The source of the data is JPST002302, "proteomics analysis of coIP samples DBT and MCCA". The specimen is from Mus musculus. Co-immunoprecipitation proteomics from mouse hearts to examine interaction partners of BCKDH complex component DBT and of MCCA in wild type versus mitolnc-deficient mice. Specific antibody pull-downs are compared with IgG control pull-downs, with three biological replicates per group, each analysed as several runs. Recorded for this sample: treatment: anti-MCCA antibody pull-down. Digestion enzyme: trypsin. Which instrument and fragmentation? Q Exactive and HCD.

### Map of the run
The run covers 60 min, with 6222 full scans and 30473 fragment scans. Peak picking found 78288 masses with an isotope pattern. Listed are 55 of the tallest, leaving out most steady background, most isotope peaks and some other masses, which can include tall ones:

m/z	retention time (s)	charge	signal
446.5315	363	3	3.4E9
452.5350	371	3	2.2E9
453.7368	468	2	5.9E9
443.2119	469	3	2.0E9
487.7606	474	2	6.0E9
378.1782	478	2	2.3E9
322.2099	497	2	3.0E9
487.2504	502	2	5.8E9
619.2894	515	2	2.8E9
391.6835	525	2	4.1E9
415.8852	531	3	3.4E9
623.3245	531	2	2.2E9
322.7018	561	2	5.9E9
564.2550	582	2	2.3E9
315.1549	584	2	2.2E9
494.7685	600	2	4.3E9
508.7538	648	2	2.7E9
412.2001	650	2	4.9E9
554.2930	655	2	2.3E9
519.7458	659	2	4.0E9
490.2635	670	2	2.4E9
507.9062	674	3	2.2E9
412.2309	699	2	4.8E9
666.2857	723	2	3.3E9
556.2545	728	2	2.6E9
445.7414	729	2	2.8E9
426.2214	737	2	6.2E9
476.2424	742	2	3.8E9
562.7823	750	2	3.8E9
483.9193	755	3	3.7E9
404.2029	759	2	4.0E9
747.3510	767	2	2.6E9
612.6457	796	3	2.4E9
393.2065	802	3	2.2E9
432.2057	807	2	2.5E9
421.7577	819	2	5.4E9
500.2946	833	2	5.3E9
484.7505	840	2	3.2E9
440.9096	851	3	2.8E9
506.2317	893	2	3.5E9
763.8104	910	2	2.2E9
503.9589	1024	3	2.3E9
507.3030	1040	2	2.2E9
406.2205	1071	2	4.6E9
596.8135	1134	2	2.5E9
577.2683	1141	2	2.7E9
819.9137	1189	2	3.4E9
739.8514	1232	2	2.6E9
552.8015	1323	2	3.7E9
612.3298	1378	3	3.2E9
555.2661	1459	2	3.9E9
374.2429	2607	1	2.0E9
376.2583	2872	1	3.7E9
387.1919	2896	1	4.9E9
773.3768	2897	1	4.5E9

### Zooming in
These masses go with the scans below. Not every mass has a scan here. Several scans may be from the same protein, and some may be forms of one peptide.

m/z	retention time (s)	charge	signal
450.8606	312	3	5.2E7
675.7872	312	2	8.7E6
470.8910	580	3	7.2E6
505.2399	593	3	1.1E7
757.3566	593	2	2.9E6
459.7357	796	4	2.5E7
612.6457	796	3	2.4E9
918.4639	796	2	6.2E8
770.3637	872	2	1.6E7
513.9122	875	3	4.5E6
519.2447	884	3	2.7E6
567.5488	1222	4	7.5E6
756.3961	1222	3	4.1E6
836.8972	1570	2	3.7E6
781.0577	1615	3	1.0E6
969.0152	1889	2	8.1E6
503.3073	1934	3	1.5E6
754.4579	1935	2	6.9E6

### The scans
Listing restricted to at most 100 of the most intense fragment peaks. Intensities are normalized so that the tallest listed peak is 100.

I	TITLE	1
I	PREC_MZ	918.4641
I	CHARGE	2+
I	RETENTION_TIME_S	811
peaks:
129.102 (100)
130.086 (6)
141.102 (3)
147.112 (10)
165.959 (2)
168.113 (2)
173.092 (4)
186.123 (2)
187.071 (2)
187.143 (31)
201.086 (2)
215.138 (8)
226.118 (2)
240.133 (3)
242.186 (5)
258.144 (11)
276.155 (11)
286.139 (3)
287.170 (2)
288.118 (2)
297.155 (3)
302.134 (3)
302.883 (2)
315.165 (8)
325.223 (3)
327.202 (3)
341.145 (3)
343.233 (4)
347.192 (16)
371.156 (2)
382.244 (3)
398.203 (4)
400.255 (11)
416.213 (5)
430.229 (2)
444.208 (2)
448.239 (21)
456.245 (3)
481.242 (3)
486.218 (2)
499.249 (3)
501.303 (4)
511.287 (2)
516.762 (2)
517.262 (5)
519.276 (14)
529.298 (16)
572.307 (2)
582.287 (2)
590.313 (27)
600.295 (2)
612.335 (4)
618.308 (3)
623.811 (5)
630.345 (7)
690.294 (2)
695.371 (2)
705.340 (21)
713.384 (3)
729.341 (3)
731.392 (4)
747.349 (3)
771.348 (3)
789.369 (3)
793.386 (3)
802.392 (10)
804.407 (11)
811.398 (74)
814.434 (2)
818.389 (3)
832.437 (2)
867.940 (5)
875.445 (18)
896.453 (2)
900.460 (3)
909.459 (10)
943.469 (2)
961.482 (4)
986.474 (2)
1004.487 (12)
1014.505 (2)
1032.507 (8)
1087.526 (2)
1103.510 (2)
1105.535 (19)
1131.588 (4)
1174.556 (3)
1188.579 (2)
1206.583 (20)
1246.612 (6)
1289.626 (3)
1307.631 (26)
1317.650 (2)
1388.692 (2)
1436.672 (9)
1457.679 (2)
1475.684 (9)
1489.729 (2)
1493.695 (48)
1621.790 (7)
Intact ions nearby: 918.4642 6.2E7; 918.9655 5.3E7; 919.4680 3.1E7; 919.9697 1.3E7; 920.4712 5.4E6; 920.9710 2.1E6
Assigned peaks:
- 147.112: y1 +K
- 276.155: y2 +E
- 347.192: y3 +A
- 448.239: y4 +T
- 519.276: y5 +A
- 590.313: y6 +A
- 705.340: y7 +D
- 804.407: y8 +V
- 875.445: y9 +A
- 1004.487: y10 +E
- 1105.535: y11 +T
- 1206.583: y12 +T
- 1307.631: y13 +T
- 1436.672: y14 +E
- 1493.695: y15 +G
- 747.349: y15++
- 1621.790: y16 +K
- 811.398: y16++
- 867.940: y17++ +L
- 215.138: b2 +TL
- 343.233: b3 +K
- 400.255: b4 +G
- 529.298: b5 +E
- 630.345: b6 +T
- 731.392: b7 +T
- 832.437: b8 +T
- 961.482: b9 +E
- 481.242: b9++
- 516.762: b10++ +A
- 1131.588: b11 +V
- 1246.612: b12 +D
- 623.811: b12++
- 1317.650: b13 +A
- 1388.692: b14 +A
- 1489.729: b15 +T
- 129.102: y1-H2O
- 130.086: y1-NH3
- 258.144: y2-H2O
- 430.229: y4-H2O
- 572.307: y6-H2O
- 986.474: y10-H2O
- 1087.526: y11-H2O
- 1188.579: y12-H2O
- 1289.626: y13-H2O
- 1475.684: y15-H2O
- 802.392: y16-H2O++
- 325.223: b3-H2O
- 382.244: b4-H2O
- 511.287: b5-H2O
- 612.335: b6-H2O
- 713.384: b7-H2O
- 814.434: b8-H2O
- 943.469: b9-H2O
- 1014.505: b10-H2O
- 187.143: a2
- 501.303: a5
- 909.459: prec-H2O++
- 173.092: AT internal
- 186.123: KG internal
- 187.071: GE internal
- 201.086: EA internal
- 242.186: LK internal
- 286.139: AVD internal
- 288.118: GET internal
- 297.155: KGE-H2O internal
- 302.134: TEA internal
- 315.165: KGE internal
- 416.213: KGET internal
Plausible peptides:
1) TLKGETTTEAVDAATAEK [0.99]

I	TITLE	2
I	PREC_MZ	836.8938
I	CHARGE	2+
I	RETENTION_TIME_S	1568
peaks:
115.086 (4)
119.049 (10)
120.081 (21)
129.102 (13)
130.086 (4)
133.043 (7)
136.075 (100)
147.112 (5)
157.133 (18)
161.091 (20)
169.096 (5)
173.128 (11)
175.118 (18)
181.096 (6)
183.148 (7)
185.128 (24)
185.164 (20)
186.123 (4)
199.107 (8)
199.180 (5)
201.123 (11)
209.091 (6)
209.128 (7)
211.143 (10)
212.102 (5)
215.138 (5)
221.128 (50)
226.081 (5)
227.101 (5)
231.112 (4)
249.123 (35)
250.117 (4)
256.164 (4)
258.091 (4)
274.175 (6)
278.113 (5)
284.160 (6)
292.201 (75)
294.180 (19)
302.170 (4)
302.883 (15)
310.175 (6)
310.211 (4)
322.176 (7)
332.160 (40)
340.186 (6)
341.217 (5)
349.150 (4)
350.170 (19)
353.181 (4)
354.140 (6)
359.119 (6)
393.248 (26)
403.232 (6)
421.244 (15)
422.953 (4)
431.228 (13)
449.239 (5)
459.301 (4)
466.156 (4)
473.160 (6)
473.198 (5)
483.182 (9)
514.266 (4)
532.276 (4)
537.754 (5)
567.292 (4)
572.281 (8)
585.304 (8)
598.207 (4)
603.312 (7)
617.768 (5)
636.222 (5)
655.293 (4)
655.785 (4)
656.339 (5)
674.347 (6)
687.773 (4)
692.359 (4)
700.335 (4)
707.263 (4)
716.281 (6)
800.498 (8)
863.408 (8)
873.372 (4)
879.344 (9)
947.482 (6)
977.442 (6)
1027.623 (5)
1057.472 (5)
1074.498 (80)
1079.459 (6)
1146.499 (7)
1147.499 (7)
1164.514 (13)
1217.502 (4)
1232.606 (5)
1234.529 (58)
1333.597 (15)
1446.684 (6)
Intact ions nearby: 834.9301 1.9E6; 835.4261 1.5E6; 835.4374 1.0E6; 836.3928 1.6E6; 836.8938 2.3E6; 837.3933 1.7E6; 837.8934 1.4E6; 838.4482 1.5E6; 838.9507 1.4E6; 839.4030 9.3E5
Assigned peaks:
- 175.118: y1 +R
- 572.281: y4 +SYF
- 700.335: y5 +Q
- 863.408: y6 +Y
- 977.442: y7 +N
- 1074.498: y8 +P
- 537.754: y8++
- 1234.529: y9 +C[+57.0215]
- 617.768: y9++
- 1333.597: y10 +V
- 1446.684: y11 +L
- 227.101: b2 +EP
- 340.186: b3 +L
- 1057.472: y8-NH3
- 1217.502: y9-NH3
- 209.091: b2-H2O
- 322.176: b3-H2O
- 421.244: b4-H2O
- 199.107: a2
- 310.211: PLV internal
- 567.292: PLVC[+57.0215]P internal
- 120.081: immonium F
- 133.043: immonium C(cam)
- 136.075: immonium Y
Plausible peptides:
1) EPLVC[+57.0215]PNYQSYFR [0.99]

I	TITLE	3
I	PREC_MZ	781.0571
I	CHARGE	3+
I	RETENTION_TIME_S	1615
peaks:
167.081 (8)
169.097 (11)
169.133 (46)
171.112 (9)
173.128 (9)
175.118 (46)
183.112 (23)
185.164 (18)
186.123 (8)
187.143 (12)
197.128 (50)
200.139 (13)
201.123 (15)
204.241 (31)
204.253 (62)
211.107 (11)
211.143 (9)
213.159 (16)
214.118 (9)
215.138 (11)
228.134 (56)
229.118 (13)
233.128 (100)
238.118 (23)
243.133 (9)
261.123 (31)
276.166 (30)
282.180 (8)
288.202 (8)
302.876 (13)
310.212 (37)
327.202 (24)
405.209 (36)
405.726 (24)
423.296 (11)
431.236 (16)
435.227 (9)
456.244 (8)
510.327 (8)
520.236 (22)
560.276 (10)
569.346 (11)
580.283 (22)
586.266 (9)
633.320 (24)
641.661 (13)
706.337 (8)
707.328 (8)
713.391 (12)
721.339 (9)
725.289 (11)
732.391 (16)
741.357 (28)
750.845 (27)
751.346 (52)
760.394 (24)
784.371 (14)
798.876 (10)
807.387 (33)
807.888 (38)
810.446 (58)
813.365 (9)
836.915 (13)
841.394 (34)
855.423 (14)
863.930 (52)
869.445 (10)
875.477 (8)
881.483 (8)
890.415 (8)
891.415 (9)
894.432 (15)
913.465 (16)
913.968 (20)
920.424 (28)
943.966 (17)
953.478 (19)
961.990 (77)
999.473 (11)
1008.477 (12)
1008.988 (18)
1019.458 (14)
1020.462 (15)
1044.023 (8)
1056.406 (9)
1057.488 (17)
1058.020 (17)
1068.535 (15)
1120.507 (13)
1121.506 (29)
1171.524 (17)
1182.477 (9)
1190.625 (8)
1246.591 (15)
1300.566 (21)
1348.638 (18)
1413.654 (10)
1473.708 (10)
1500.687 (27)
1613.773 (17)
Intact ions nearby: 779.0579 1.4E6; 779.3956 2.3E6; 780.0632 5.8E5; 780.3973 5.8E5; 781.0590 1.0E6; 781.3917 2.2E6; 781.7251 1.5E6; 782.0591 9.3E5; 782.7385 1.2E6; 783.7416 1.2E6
Assigned peaks:
- 175.118: y1 +R
- 431.236: y3 +QQ
- 560.276: y4 +E
- 760.394: y6 +SL
- 920.424: y7 +C[+57.0215]
- 1057.488: y8 +H
- 1171.524: y9 +N
- 586.266: y9++
- 1300.566: y10 +E
- 1413.654: y11 +L
- 707.328: y11++
- 1500.687: y12 +S
- 750.845: y12++
- 1613.773: y13 +L
- 807.387: y13++
- 863.930: y14++ +I
- 913.465: y15++ +V
- 961.990: y16++ +P
- 520.236: y8-H2O++
- 798.876: y13-NH3++
- 855.423: y14-NH3++
- 953.478: y16-NH3++
- 238.118: b3-H2O
- 228.134: a3
- 310.212: PVI internal
- 423.296: PVIL internal
- 510.327: PVILS internal
- 807.888: y13++ 13C
- 913.968: y15++ 13C
Plausible peptides:
1) ASPYPVILSLENHC[+57.0215]SLEQQR [0.99]
Further peaks fit a co-eluting peptide: IVNLTENAGYYFR (2+), giving b2 213.159, b3 327.202, y7 890.415, y8 1019.458, y9 1120.507

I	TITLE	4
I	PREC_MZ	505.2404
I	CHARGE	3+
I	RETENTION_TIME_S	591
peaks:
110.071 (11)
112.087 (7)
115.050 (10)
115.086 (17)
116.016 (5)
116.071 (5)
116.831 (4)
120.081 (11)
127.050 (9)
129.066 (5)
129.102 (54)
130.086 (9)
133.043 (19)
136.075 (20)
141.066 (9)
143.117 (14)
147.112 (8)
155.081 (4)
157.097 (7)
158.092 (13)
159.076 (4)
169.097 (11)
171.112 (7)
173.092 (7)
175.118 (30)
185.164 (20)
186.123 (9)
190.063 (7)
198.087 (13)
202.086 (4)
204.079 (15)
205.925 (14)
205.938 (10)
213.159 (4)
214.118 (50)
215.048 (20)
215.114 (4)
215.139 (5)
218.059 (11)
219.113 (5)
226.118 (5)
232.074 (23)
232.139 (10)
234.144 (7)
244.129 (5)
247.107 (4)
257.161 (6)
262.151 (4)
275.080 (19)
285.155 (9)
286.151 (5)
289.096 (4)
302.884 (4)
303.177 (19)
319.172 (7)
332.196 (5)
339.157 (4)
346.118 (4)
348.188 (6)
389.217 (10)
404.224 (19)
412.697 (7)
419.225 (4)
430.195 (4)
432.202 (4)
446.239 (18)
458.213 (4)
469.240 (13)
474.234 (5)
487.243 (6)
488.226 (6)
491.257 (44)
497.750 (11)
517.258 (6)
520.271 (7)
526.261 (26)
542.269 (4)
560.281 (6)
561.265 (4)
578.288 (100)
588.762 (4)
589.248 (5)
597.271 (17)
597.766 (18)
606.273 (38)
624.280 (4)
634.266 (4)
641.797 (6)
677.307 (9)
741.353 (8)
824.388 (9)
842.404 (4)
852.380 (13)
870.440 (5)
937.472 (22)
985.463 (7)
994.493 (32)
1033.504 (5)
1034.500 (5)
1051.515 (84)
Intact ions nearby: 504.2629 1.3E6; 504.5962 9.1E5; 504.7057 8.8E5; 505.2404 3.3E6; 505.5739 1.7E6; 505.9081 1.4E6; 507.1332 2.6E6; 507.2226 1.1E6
Assigned peaks:
- 175.118: y1 +R
- 232.139: y2 +G
- 303.177: y3 +A
- 404.224: y4 +T
- 491.257: y5 +S
- 578.288: y6 +S
- 741.353: y7 +Y
- 842.404: y8 +T
- 115.050: b2 +GG
- 214.118: b3 +V
- 285.155: b4 +A
- 158.092: y1-NH3
- 215.114: y2-NH3
- 286.151: y3-NH3
- 474.234: y5-NH3
- 560.281: y6-H2O
- 561.265: y6-NH3
- 824.388: y8-H2O
- 412.697: y8-H2O++
- 937.472: y9-H2O
- 469.240: y9-H2O++
- 994.493: y10-H2O
- 497.750: y10-H2O++
- 1051.515: y11-H2O
- 526.261: y11-H2O++
- 606.273: y12-H2O++
- 641.797: y13-H2O++
- 186.123: a3
- 257.161: a4
- 129.066: AG internal
- 129.102: GV-CO internal
- 143.117: VA-CO internal
- 155.081: TA-H2O internal
- 157.097: GV internal
- 171.112: VA internal
- 173.092: TA internal
- 190.063: C[+57.0215]G-CO internal
- 204.079: AC[+57.0215]-CO internal
- 215.139: LT internal
- 218.059: C[+57.0215]G internal
- 232.074: AC[+57.0215] internal
- 275.080: C[+57.0215]GG internal
- 289.096: AC[+57.0215]G internal
- 346.118: AC[+57.0215]GG internal
- 112.087: immonium R-NH3
- 133.043: immonium C(cam)
- 136.075: immonium Y
Plausible peptides:
1) GGVAC[+57.0215]GGLTYSSTAGR [0.99]

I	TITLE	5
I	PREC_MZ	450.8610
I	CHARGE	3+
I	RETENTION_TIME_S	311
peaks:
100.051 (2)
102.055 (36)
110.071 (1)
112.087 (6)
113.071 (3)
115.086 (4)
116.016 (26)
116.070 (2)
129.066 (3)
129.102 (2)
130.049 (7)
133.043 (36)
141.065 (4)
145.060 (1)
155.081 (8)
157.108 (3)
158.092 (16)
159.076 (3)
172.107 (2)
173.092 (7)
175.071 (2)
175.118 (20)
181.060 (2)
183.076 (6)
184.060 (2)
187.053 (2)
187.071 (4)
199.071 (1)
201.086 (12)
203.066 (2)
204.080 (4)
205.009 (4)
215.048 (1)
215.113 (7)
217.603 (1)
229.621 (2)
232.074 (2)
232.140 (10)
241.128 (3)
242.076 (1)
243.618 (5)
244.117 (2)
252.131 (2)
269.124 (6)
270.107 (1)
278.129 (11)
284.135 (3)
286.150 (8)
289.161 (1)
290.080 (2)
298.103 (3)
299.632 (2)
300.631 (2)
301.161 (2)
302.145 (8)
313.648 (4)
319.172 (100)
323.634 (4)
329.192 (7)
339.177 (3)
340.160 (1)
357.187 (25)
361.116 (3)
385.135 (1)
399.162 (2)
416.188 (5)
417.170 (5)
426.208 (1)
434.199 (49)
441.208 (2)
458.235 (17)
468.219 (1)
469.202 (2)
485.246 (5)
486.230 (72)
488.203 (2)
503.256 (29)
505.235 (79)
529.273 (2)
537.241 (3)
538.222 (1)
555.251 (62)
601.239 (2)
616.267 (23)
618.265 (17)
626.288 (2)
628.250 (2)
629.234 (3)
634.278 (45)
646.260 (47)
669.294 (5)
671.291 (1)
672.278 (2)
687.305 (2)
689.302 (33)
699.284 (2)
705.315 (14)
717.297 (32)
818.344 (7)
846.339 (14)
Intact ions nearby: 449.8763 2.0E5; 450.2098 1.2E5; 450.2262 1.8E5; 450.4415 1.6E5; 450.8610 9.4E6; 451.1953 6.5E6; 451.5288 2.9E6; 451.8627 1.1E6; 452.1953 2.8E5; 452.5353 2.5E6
Assigned peaks:
- 175.118: y1 +R
- 232.140: y2 +G
- 319.172: y3 +S
- 434.199: y4 +D
- 217.603: y4++
- 505.235: y5 +A
- 634.278: y6 +E
- 705.315: y7 +A
- 286.150: b2 +RE
- 357.187: b3 +A
- 486.230: b4 +E
- 243.618: b4++
- 646.260: b5 +C[+57.0215]
- 323.634: b5++
- 717.297: b6 +A
- 846.339: b7 +E
- 157.108: y1-H2O
- 158.092: y1-NH3
- 215.113: y2-NH3
- 301.161: y3-H2O
- 302.145: y3-NH3
- 416.188: y4-H2O
- 417.170: y4-NH3
- 244.117: y5-H2O++
- 616.267: y6-H2O
- 687.305: y7-H2O
- 269.124: b2-NH3
- 339.177: b3-H2O
- 340.160: b3-NH3
- 468.219: b4-H2O
- 469.202: b4-NH3
- 628.250: b5-H2O
- 629.234: b5-NH3
- 699.284: b6-H2O
- 329.192: a3
- 458.235: a4
- 618.265: a5
- 689.302: a6
- 818.344: a7
- 145.060: SG internal
- 159.076: AD-CO internal
- 173.092: EA-CO internal
- 175.071: DS-CO internal
- 183.076: EA-H2O internal
- 187.071: AD internal
- 201.086: EA internal
- 203.066: DS internal
- 204.080: C[+57.0215]A-CO internal
- 232.074: C[+57.0215]A internal
- 290.080: EC[+57.0215] internal
- 361.116: AEC[+57.0215] internal
- 102.055: immonium E
- 112.087: immonium R-NH3
- 133.043: immonium C(cam)
Plausible peptides:
1) REAEC[+57.0215]AEADSGR [0.99]

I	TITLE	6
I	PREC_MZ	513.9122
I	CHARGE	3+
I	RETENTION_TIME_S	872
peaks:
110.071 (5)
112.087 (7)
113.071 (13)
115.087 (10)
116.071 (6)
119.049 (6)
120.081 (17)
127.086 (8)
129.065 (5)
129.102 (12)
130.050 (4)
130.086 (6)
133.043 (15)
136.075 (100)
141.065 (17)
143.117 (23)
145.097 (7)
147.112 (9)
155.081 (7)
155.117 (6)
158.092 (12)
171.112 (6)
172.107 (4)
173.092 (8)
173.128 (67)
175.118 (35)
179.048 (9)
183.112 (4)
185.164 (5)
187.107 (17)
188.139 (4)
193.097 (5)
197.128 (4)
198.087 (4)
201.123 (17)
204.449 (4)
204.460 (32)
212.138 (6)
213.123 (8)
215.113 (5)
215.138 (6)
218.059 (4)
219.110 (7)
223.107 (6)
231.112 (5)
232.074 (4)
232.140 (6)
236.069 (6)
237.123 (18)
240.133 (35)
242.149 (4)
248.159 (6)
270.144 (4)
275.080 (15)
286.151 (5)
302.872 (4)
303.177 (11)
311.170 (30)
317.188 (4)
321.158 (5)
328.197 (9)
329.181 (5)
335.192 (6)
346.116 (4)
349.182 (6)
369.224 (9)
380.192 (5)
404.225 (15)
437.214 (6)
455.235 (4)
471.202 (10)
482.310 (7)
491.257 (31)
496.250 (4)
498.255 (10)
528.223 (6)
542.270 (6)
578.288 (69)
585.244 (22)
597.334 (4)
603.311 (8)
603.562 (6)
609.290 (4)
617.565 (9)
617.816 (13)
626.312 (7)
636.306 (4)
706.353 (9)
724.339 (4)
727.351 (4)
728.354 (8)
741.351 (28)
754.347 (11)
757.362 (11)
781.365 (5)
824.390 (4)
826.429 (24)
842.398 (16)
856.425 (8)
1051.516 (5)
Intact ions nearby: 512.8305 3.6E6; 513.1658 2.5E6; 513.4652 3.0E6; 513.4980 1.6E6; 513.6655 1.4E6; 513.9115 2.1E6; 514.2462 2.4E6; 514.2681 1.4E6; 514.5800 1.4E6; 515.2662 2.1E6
Against scan 4, the neutral mass is about 26.02 Da heavier. The peaks in common include that scan's y1, y2, y3, y4, y5, y6, y7 and y8. Moved by the same mass: that scan's b2 to 141.065, b3 to 240.133, b4 to 311.170.
Assigned peaks:
- 175.118: y1 +R
- 232.140: y2 +G
- 303.177: y3 +A
- 404.225: y4 +T
- 491.257: y5 +S
- 578.288: y6 +S
- 741.351: y7 +Y
- 842.398: y8 +T
- 141.065: b2 +[+26.0157]-GG
- 240.133: b3 +V
- 311.170: b4 +A
- 471.202: b5 +C[+57.0215]
- 528.223: b6 +G
- 585.244: b7 +G
- 158.092: y1-NH3
- 215.113: y2-NH3
- 286.151: y3-NH3
- 824.390: y8-H2O
- 1051.516: y11-H2O
- 781.365: b9-H2O
- 113.071: a2
- 212.138: a3
- 129.065: AG internal
- 143.117: VA-CO internal
- 145.097: TA-CO internal
- 155.081: TA-H2O internal
- 171.112: VA internal
- 173.092: TA internal
- 197.128: LT-H2O internal
- 215.138: LT internal
- 218.059: C[+57.0215]G internal
- 232.074: AC[+57.0215] internal
- 275.080: C[+57.0215]GG internal
- 329.181: GGLT internal
- 346.116: AC[+57.0215]GG internal
- 112.087: immonium R-NH3
- 133.043: immonium C(cam)
- 136.075: immonium Y
Plausible peptides:
1) [+26.0157]-GGVAC[+57.0215]GGLTYSSTAGR [0.90]

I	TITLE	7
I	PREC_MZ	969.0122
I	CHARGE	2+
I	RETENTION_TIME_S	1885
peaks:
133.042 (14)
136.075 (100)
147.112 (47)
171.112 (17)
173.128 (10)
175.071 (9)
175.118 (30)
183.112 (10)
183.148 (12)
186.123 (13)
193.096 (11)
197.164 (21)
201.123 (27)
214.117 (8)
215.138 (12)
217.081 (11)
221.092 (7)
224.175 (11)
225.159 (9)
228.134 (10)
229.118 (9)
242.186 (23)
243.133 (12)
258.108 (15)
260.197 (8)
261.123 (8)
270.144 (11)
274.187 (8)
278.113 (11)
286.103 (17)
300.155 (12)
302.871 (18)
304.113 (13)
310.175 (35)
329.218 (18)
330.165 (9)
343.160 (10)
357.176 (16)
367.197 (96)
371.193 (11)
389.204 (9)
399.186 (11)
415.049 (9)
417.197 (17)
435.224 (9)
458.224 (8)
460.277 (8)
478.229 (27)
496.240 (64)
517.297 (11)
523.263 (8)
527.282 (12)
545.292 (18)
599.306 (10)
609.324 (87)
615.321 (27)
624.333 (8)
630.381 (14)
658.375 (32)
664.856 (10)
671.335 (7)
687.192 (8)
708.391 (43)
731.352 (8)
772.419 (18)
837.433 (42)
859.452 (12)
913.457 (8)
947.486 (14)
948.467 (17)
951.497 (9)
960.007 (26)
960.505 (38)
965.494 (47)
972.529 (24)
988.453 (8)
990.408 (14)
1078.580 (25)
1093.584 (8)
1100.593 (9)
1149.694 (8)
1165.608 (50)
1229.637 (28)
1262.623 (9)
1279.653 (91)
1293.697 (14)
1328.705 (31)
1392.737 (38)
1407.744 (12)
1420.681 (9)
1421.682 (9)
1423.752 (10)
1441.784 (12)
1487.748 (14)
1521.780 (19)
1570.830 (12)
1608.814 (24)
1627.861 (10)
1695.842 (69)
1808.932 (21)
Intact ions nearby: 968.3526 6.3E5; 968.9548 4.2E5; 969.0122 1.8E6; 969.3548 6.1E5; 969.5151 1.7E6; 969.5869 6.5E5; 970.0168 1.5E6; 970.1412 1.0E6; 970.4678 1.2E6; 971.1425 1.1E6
Assigned peaks:
- 175.118: y1 +R
- 609.324: y5
- 965.494: y8 +LE[+57.0215]G
- 1078.580: y9 +I
- 1165.608: y10 +S
- 1293.697: y11 +Q
- 229.118: b2 +VE
- 772.419: b6
- 859.452: b7 +S
- 972.529: b8 +I
- 1328.705: b11 +LE[+57.0215]G
- 664.856: b11++
- 1441.784: b12 +L
- 947.486: y8-H2O
- 948.467: y8-NH3
- 1423.752: b12-H2O
- 201.123: a2
- 329.218: a3
- 960.007: prec-H2O++
- 960.505: prec-NH3++
- 357.176: LE[+57.0215]G internal
- 435.224: LSFS internal
Plausible peptides:
1) VEKMRQSILE[+57.0215]GLSFSR [0.70]

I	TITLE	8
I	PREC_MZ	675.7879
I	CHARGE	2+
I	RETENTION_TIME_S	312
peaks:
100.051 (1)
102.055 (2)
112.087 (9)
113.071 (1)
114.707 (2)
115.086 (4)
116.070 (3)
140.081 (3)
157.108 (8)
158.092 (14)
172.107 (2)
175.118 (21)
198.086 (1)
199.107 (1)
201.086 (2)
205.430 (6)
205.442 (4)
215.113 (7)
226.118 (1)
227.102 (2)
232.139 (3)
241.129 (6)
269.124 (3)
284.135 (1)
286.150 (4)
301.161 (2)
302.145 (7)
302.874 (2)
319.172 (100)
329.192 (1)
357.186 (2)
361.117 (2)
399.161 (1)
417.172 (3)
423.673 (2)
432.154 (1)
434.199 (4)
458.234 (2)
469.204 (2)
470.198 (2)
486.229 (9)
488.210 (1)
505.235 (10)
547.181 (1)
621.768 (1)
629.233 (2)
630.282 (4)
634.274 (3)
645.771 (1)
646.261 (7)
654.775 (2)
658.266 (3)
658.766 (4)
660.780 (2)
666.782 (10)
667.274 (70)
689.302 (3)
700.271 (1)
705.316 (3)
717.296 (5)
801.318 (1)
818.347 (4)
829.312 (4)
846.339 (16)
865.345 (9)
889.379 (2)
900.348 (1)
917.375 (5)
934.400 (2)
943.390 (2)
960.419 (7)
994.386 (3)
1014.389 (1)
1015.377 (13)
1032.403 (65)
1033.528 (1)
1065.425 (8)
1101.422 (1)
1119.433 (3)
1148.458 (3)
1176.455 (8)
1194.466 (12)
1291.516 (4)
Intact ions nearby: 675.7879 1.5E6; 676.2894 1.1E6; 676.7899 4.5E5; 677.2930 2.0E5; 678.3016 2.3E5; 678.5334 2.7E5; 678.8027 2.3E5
Same neutral mass as scan 5, in a different charge state and at about the same time. Shared peaks include scan 5's b7, y1, y2, y3, y4, y5, y6 and y7.
Assigned peaks:
- 175.118: y1 +R
- 232.139: y2 +G
- 319.172: y3 +S
- 434.199: y4 +D
- 505.235: y5 +A
- 634.274: y6 +E
- 705.316: y7 +A
- 865.345: y8 +C[+57.0215]
- 994.386: y9 +E
- 1065.425: y10 +A
- 1194.466: y11 +E
- 286.150: b2 +RE
- 357.186: b3 +A
- 486.229: b4 +E
- 646.261: b5 +C[+57.0215]
- 717.296: b6 +A
- 846.339: b7 +E
- 423.673: b7++
- 917.375: b8 +A
- 1032.403: b9 +D
- 1119.433: b10 +S
- 1176.455: b11 +G
- 157.108: y1-H2O
- 158.092: y1-NH3
- 215.113: y2-NH3
- 301.161: y3-H2O
- 302.145: y3-NH3
- 417.172: y4-NH3
- 488.210: y5-NH3
- 269.124: b2-NH3
- 469.204: b4-NH3
- 629.233: b5-NH3
- 700.271: b6-NH3
- 829.312: b7-NH3
- 900.348: b8-NH3
- 1014.389: b9-H2O
- 1015.377: b9-NH3
- 1101.422: b10-H2O
- 329.192: a3
- 458.234: a4
- 689.302: a6
- 818.347: a7
- 889.379: a8
- 1148.458: a11
- 666.782: prec-H2O++
- 667.274: prec-NH3++
- 201.086: EA internal
- 361.117: AEC[+57.0215] internal
- 432.154: AEC[+57.0215]A internal
- 102.055: immonium E
- 112.087: immonium R-NH3
Plausible peptides:
1) REAEC[+57.0215]AEADSGR [0.99]

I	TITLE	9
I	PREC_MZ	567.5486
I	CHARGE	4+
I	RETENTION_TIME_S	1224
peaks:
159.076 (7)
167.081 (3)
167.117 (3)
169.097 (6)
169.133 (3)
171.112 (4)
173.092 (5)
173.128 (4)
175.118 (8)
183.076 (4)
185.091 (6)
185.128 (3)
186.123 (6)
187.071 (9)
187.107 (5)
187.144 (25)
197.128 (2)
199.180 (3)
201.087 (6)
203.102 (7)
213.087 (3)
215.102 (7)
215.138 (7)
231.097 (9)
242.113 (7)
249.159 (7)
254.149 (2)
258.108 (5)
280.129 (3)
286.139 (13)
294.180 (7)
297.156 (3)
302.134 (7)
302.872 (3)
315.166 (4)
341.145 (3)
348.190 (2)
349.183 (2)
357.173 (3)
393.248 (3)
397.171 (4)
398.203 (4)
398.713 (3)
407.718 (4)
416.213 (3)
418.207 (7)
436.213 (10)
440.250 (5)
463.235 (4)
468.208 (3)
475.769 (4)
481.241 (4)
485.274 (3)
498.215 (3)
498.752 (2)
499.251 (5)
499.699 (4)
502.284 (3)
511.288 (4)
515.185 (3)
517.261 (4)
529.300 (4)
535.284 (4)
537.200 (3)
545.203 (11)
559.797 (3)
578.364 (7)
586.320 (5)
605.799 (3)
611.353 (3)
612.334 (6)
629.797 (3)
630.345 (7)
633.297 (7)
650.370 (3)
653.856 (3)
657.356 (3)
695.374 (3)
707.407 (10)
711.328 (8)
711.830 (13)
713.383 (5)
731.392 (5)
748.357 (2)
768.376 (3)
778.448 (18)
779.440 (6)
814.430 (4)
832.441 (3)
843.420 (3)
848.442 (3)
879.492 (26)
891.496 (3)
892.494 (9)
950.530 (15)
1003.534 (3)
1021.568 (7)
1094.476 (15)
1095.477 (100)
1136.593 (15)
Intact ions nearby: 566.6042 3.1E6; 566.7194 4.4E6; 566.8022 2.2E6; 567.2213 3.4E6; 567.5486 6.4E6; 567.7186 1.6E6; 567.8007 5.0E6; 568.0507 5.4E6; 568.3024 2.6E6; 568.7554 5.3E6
Relative to scan 1, this peptide measures about 431.25 Da heavier. Recurring here: that scan's b2, b5, b6, b7, b8 and b9++. Shifted by that mass: scan 1's y1 to 578.364 (y4 here), y2 to 707.407 (y5 here), y3 to 778.448 (y6 here), y4 to 879.492 (y7 here), y5 to 950.530 (y8 here).
Assigned peaks:
- 294.180: y2 +FK
- 393.248: y3 +V
- 197.128: y3++
- 578.364: y4 +K[+57.0215]
- 707.407: y5 +E
- 778.448: y6 +A
- 879.492: y7 +T
- 440.250: y7++
- 950.530: y8 +A
- 475.769: y8++
- 1021.568: y9 +A
- 511.288: y9++
- 1136.593: y10 +D
- 653.856: y12++ +AV
- 215.138: b2 +TL
- 529.300: b5 +KGE
- 630.345: b6 +T
- 731.392: b7 +T
- 832.441: b8 +T
- 481.241: b9++ +E
- 502.284: y9-H2O++
- 559.797: y10-H2O++
- 612.334: b6-H2O
- 713.383: b7-H2O
- 814.430: b8-H2O
- 407.718: b8-H2O++
- 187.144: a2
- 258.108: DAA internal
- 286.139: AVD internal
- 297.156: KGE-H2O internal
- 302.134: TEA internal
- 315.166: KGE internal
- 416.213: KGET internal
- 485.274: AEK[+57.0215]V internal
Plausible peptides:
1) TLKGETTTEAVDAATAEK[+57.0215]VFK [0.90]

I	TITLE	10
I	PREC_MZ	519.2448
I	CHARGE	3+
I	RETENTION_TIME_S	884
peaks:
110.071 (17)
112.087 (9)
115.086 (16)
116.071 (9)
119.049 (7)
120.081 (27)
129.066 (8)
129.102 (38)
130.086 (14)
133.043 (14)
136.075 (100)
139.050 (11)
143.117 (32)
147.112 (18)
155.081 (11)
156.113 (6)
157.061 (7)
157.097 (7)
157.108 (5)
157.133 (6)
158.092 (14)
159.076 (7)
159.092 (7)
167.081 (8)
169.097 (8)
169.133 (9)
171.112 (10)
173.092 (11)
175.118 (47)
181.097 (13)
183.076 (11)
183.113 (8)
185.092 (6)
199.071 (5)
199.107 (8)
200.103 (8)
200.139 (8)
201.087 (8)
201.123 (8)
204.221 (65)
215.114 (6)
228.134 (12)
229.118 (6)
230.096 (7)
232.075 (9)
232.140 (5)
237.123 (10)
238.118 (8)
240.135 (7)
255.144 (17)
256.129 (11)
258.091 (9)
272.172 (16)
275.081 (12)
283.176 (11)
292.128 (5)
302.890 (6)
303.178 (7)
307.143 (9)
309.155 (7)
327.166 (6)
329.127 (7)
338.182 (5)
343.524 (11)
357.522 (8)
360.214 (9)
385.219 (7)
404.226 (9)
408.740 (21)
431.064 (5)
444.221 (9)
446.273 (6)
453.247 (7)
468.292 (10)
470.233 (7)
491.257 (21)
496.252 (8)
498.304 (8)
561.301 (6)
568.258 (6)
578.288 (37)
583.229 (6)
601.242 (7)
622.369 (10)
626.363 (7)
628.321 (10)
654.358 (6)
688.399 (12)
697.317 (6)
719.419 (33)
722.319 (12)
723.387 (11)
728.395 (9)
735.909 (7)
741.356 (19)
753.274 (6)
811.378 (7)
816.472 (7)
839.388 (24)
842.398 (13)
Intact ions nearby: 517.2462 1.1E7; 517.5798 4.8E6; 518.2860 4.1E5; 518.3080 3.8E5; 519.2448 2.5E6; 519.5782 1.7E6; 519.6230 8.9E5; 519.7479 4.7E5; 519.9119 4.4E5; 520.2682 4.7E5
Relative to scan 4, this peptide measures about 42.01 Da heavier. Shared peaks include that scan's y1, y2, y3, y4, y5, y6, y7 and y8. Moved by the same mass: that scan's b2 to 157.061, b3 to 256.129, b4 to 327.166.
Assigned peaks:
- 175.118: y1 +R
- 232.140: y2 +G
- 303.178: y3 +A
- 404.226: y4 +T
- 491.257: y5 +S
- 578.288: y6 +S
- 741.356: y7 +Y
- 842.398: y8 +T
- 157.061: b2 +[+42.0106]-GG
- 256.129: b3 +V
- 327.166: b4 +A
- 601.242: b7 +C[+57.0215]GG
- 157.108: y1-H2O
- 158.092: y1-NH3
- 215.114: y2-NH3
- 139.050: b2-H2O
- 238.118: b3-H2O
- 309.155: b4-H2O
- 583.229: b7-H2O
- 129.066: a2
- 228.134: a3
- 275.081: C[+57.0215]GG internal
- 112.087: immonium R-NH3
- 133.043: immonium C(cam)
- 136.075: immonium Y
Plausible peptides:
1) [+42.0106]-GGVAC[+57.0215]GGLTYSSTAGR [0.80]

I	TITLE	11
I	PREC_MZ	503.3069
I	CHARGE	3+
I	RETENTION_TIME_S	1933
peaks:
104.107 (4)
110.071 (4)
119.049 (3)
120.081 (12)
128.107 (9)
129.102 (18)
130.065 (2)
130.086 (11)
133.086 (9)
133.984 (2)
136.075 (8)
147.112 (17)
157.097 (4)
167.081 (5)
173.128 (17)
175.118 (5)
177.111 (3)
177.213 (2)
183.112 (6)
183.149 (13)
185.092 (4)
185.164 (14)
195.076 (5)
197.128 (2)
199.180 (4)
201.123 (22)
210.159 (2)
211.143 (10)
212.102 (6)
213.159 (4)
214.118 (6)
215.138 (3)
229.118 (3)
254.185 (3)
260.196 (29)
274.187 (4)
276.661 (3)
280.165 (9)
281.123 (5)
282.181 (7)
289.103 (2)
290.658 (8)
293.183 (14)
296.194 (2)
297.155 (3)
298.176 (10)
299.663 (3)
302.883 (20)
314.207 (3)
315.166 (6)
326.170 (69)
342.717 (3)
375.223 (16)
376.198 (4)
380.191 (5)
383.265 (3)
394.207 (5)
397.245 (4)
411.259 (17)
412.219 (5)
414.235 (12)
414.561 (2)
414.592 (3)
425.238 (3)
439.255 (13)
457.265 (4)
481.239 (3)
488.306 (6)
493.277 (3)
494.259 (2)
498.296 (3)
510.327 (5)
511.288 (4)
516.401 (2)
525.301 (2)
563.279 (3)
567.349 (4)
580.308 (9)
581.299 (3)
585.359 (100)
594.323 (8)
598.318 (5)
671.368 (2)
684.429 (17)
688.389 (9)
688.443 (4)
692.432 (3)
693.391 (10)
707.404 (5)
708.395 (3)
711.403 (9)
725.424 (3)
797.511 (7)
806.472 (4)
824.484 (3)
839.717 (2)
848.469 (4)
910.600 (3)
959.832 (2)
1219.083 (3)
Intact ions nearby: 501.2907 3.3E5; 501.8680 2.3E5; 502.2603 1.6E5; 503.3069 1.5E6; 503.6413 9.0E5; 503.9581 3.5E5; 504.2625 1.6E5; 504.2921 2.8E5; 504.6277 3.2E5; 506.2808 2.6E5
Assigned peaks:
- 147.112: y1 +K
- 260.196: y2 +L
- 375.223: y3 +D
- 488.306: y4 +L
- 585.359: y5 +P
- 293.183: y5++
- 684.429: y6 +V
- 342.717: y6++
- 797.511: y7 +L
- 910.600: y8 +L
- 201.123: b2 +VT
- 414.235: b4 +VN
- 511.288: b5 +P
- 598.318: b6 +S
- 711.403: b7 +L
- 824.484: b8 +L
- 129.102: y1-H2O
- 130.086: y1-NH3
- 567.349: y5-H2O
- 183.112: b2-H2O
- 282.181: b3-H2O
- 493.277: b5-H2O
- 494.259: b5-NH3
- 580.308: b6-H2O
- 693.391: b7-H2O
- 806.472: b8-H2O
- 173.128: a2
- 157.097: PS-CO internal
- 167.081: PS-H2O internal
- 183.149: PL-CO internal
- 185.092: PS internal
- 185.164: LV-CO internal
- 197.128: VP internal
- 211.143: PL internal
- 212.102: NP internal
- 213.159: LV internal
- 214.118: VN internal
- 229.118: LD internal
- 280.165: PSL-H2O internal
- 296.194: SLL-H2O internal
- 297.155: TVN-H2O internal
- 298.176: PSL internal
- 314.207: SLL internal
- 315.166: TVN internal
- 326.170: PLD internal
- 411.259: PSLL internal
- 412.219: TVNP internal
- 425.238: VPLD internal
- 439.255: PLDL internal
- 510.327: PSLLV internal
Plausible peptides:
1) VTVNPSLLVPLDLK [0.99]

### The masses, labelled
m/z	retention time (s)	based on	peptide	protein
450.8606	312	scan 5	REAEC[+57.0215]AEADSGR	-
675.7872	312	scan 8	REAEC[+57.0215]AEADSGR	-
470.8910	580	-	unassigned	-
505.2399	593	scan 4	GGVAC[+57.0215]GGLTYSSTAGR	-
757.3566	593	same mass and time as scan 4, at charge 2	GGVAC[+57.0215]GGLTYSSTAGR	-
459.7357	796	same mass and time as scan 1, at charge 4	TLKGETTTEAVDAATAEK	spg of Streptococcus sp., a contaminant
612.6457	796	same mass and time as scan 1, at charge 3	TLKGETTTEAVDAATAEK	spg of Streptococcus sp., a contaminant
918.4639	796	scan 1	TLKGETTTEAVDAATAEK	spg of Streptococcus sp., a contaminant
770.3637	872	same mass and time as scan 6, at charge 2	[+26.0157]-GGVAC[+57.0215]GGLTYSSTAGR	-
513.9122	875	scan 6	[+26.0157]-GGVAC[+57.0215]GGLTYSSTAGR	-
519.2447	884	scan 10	[+42.0106]-GGVAC[+57.0215]GGLTYSSTAGR (uncertain)	-
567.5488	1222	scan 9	TLKGETTTEAVDAATAEK[+57.0215]VFK	spg of Streptococcus sp., a contaminant
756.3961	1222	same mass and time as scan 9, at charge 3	TLKGETTTEAVDAATAEK[+57.0215]VFK	spg of Streptococcus sp., a contaminant
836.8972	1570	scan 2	EPLVC[+57.0215]PNYQSYFR	-
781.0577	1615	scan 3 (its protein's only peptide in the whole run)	ASPYPVILSLENHC[+57.0215]SLEQQR	Plcd1 (rests on one peptide)
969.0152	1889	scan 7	VEKMRQSILE[+57.0215]GLSFSR (uncertain)	FAM120A, if the peptide is right
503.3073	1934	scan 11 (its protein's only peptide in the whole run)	VTVNPSLLVPLDLK	Krt80 (or a close relative), a contaminant (rests on one peptide)
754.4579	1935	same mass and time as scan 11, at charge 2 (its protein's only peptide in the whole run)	VTVNPSLLVPLDLK	Krt80 (or a close relative), a contaminant (rests on one peptide)

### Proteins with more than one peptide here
- Scans 1 and 9: 2 peptides of Immunoglobulin G-binding protein G (spg, P06654, Streptococcus sp.), a common contaminant. These scans cover residues 237-257 of its 448 residues.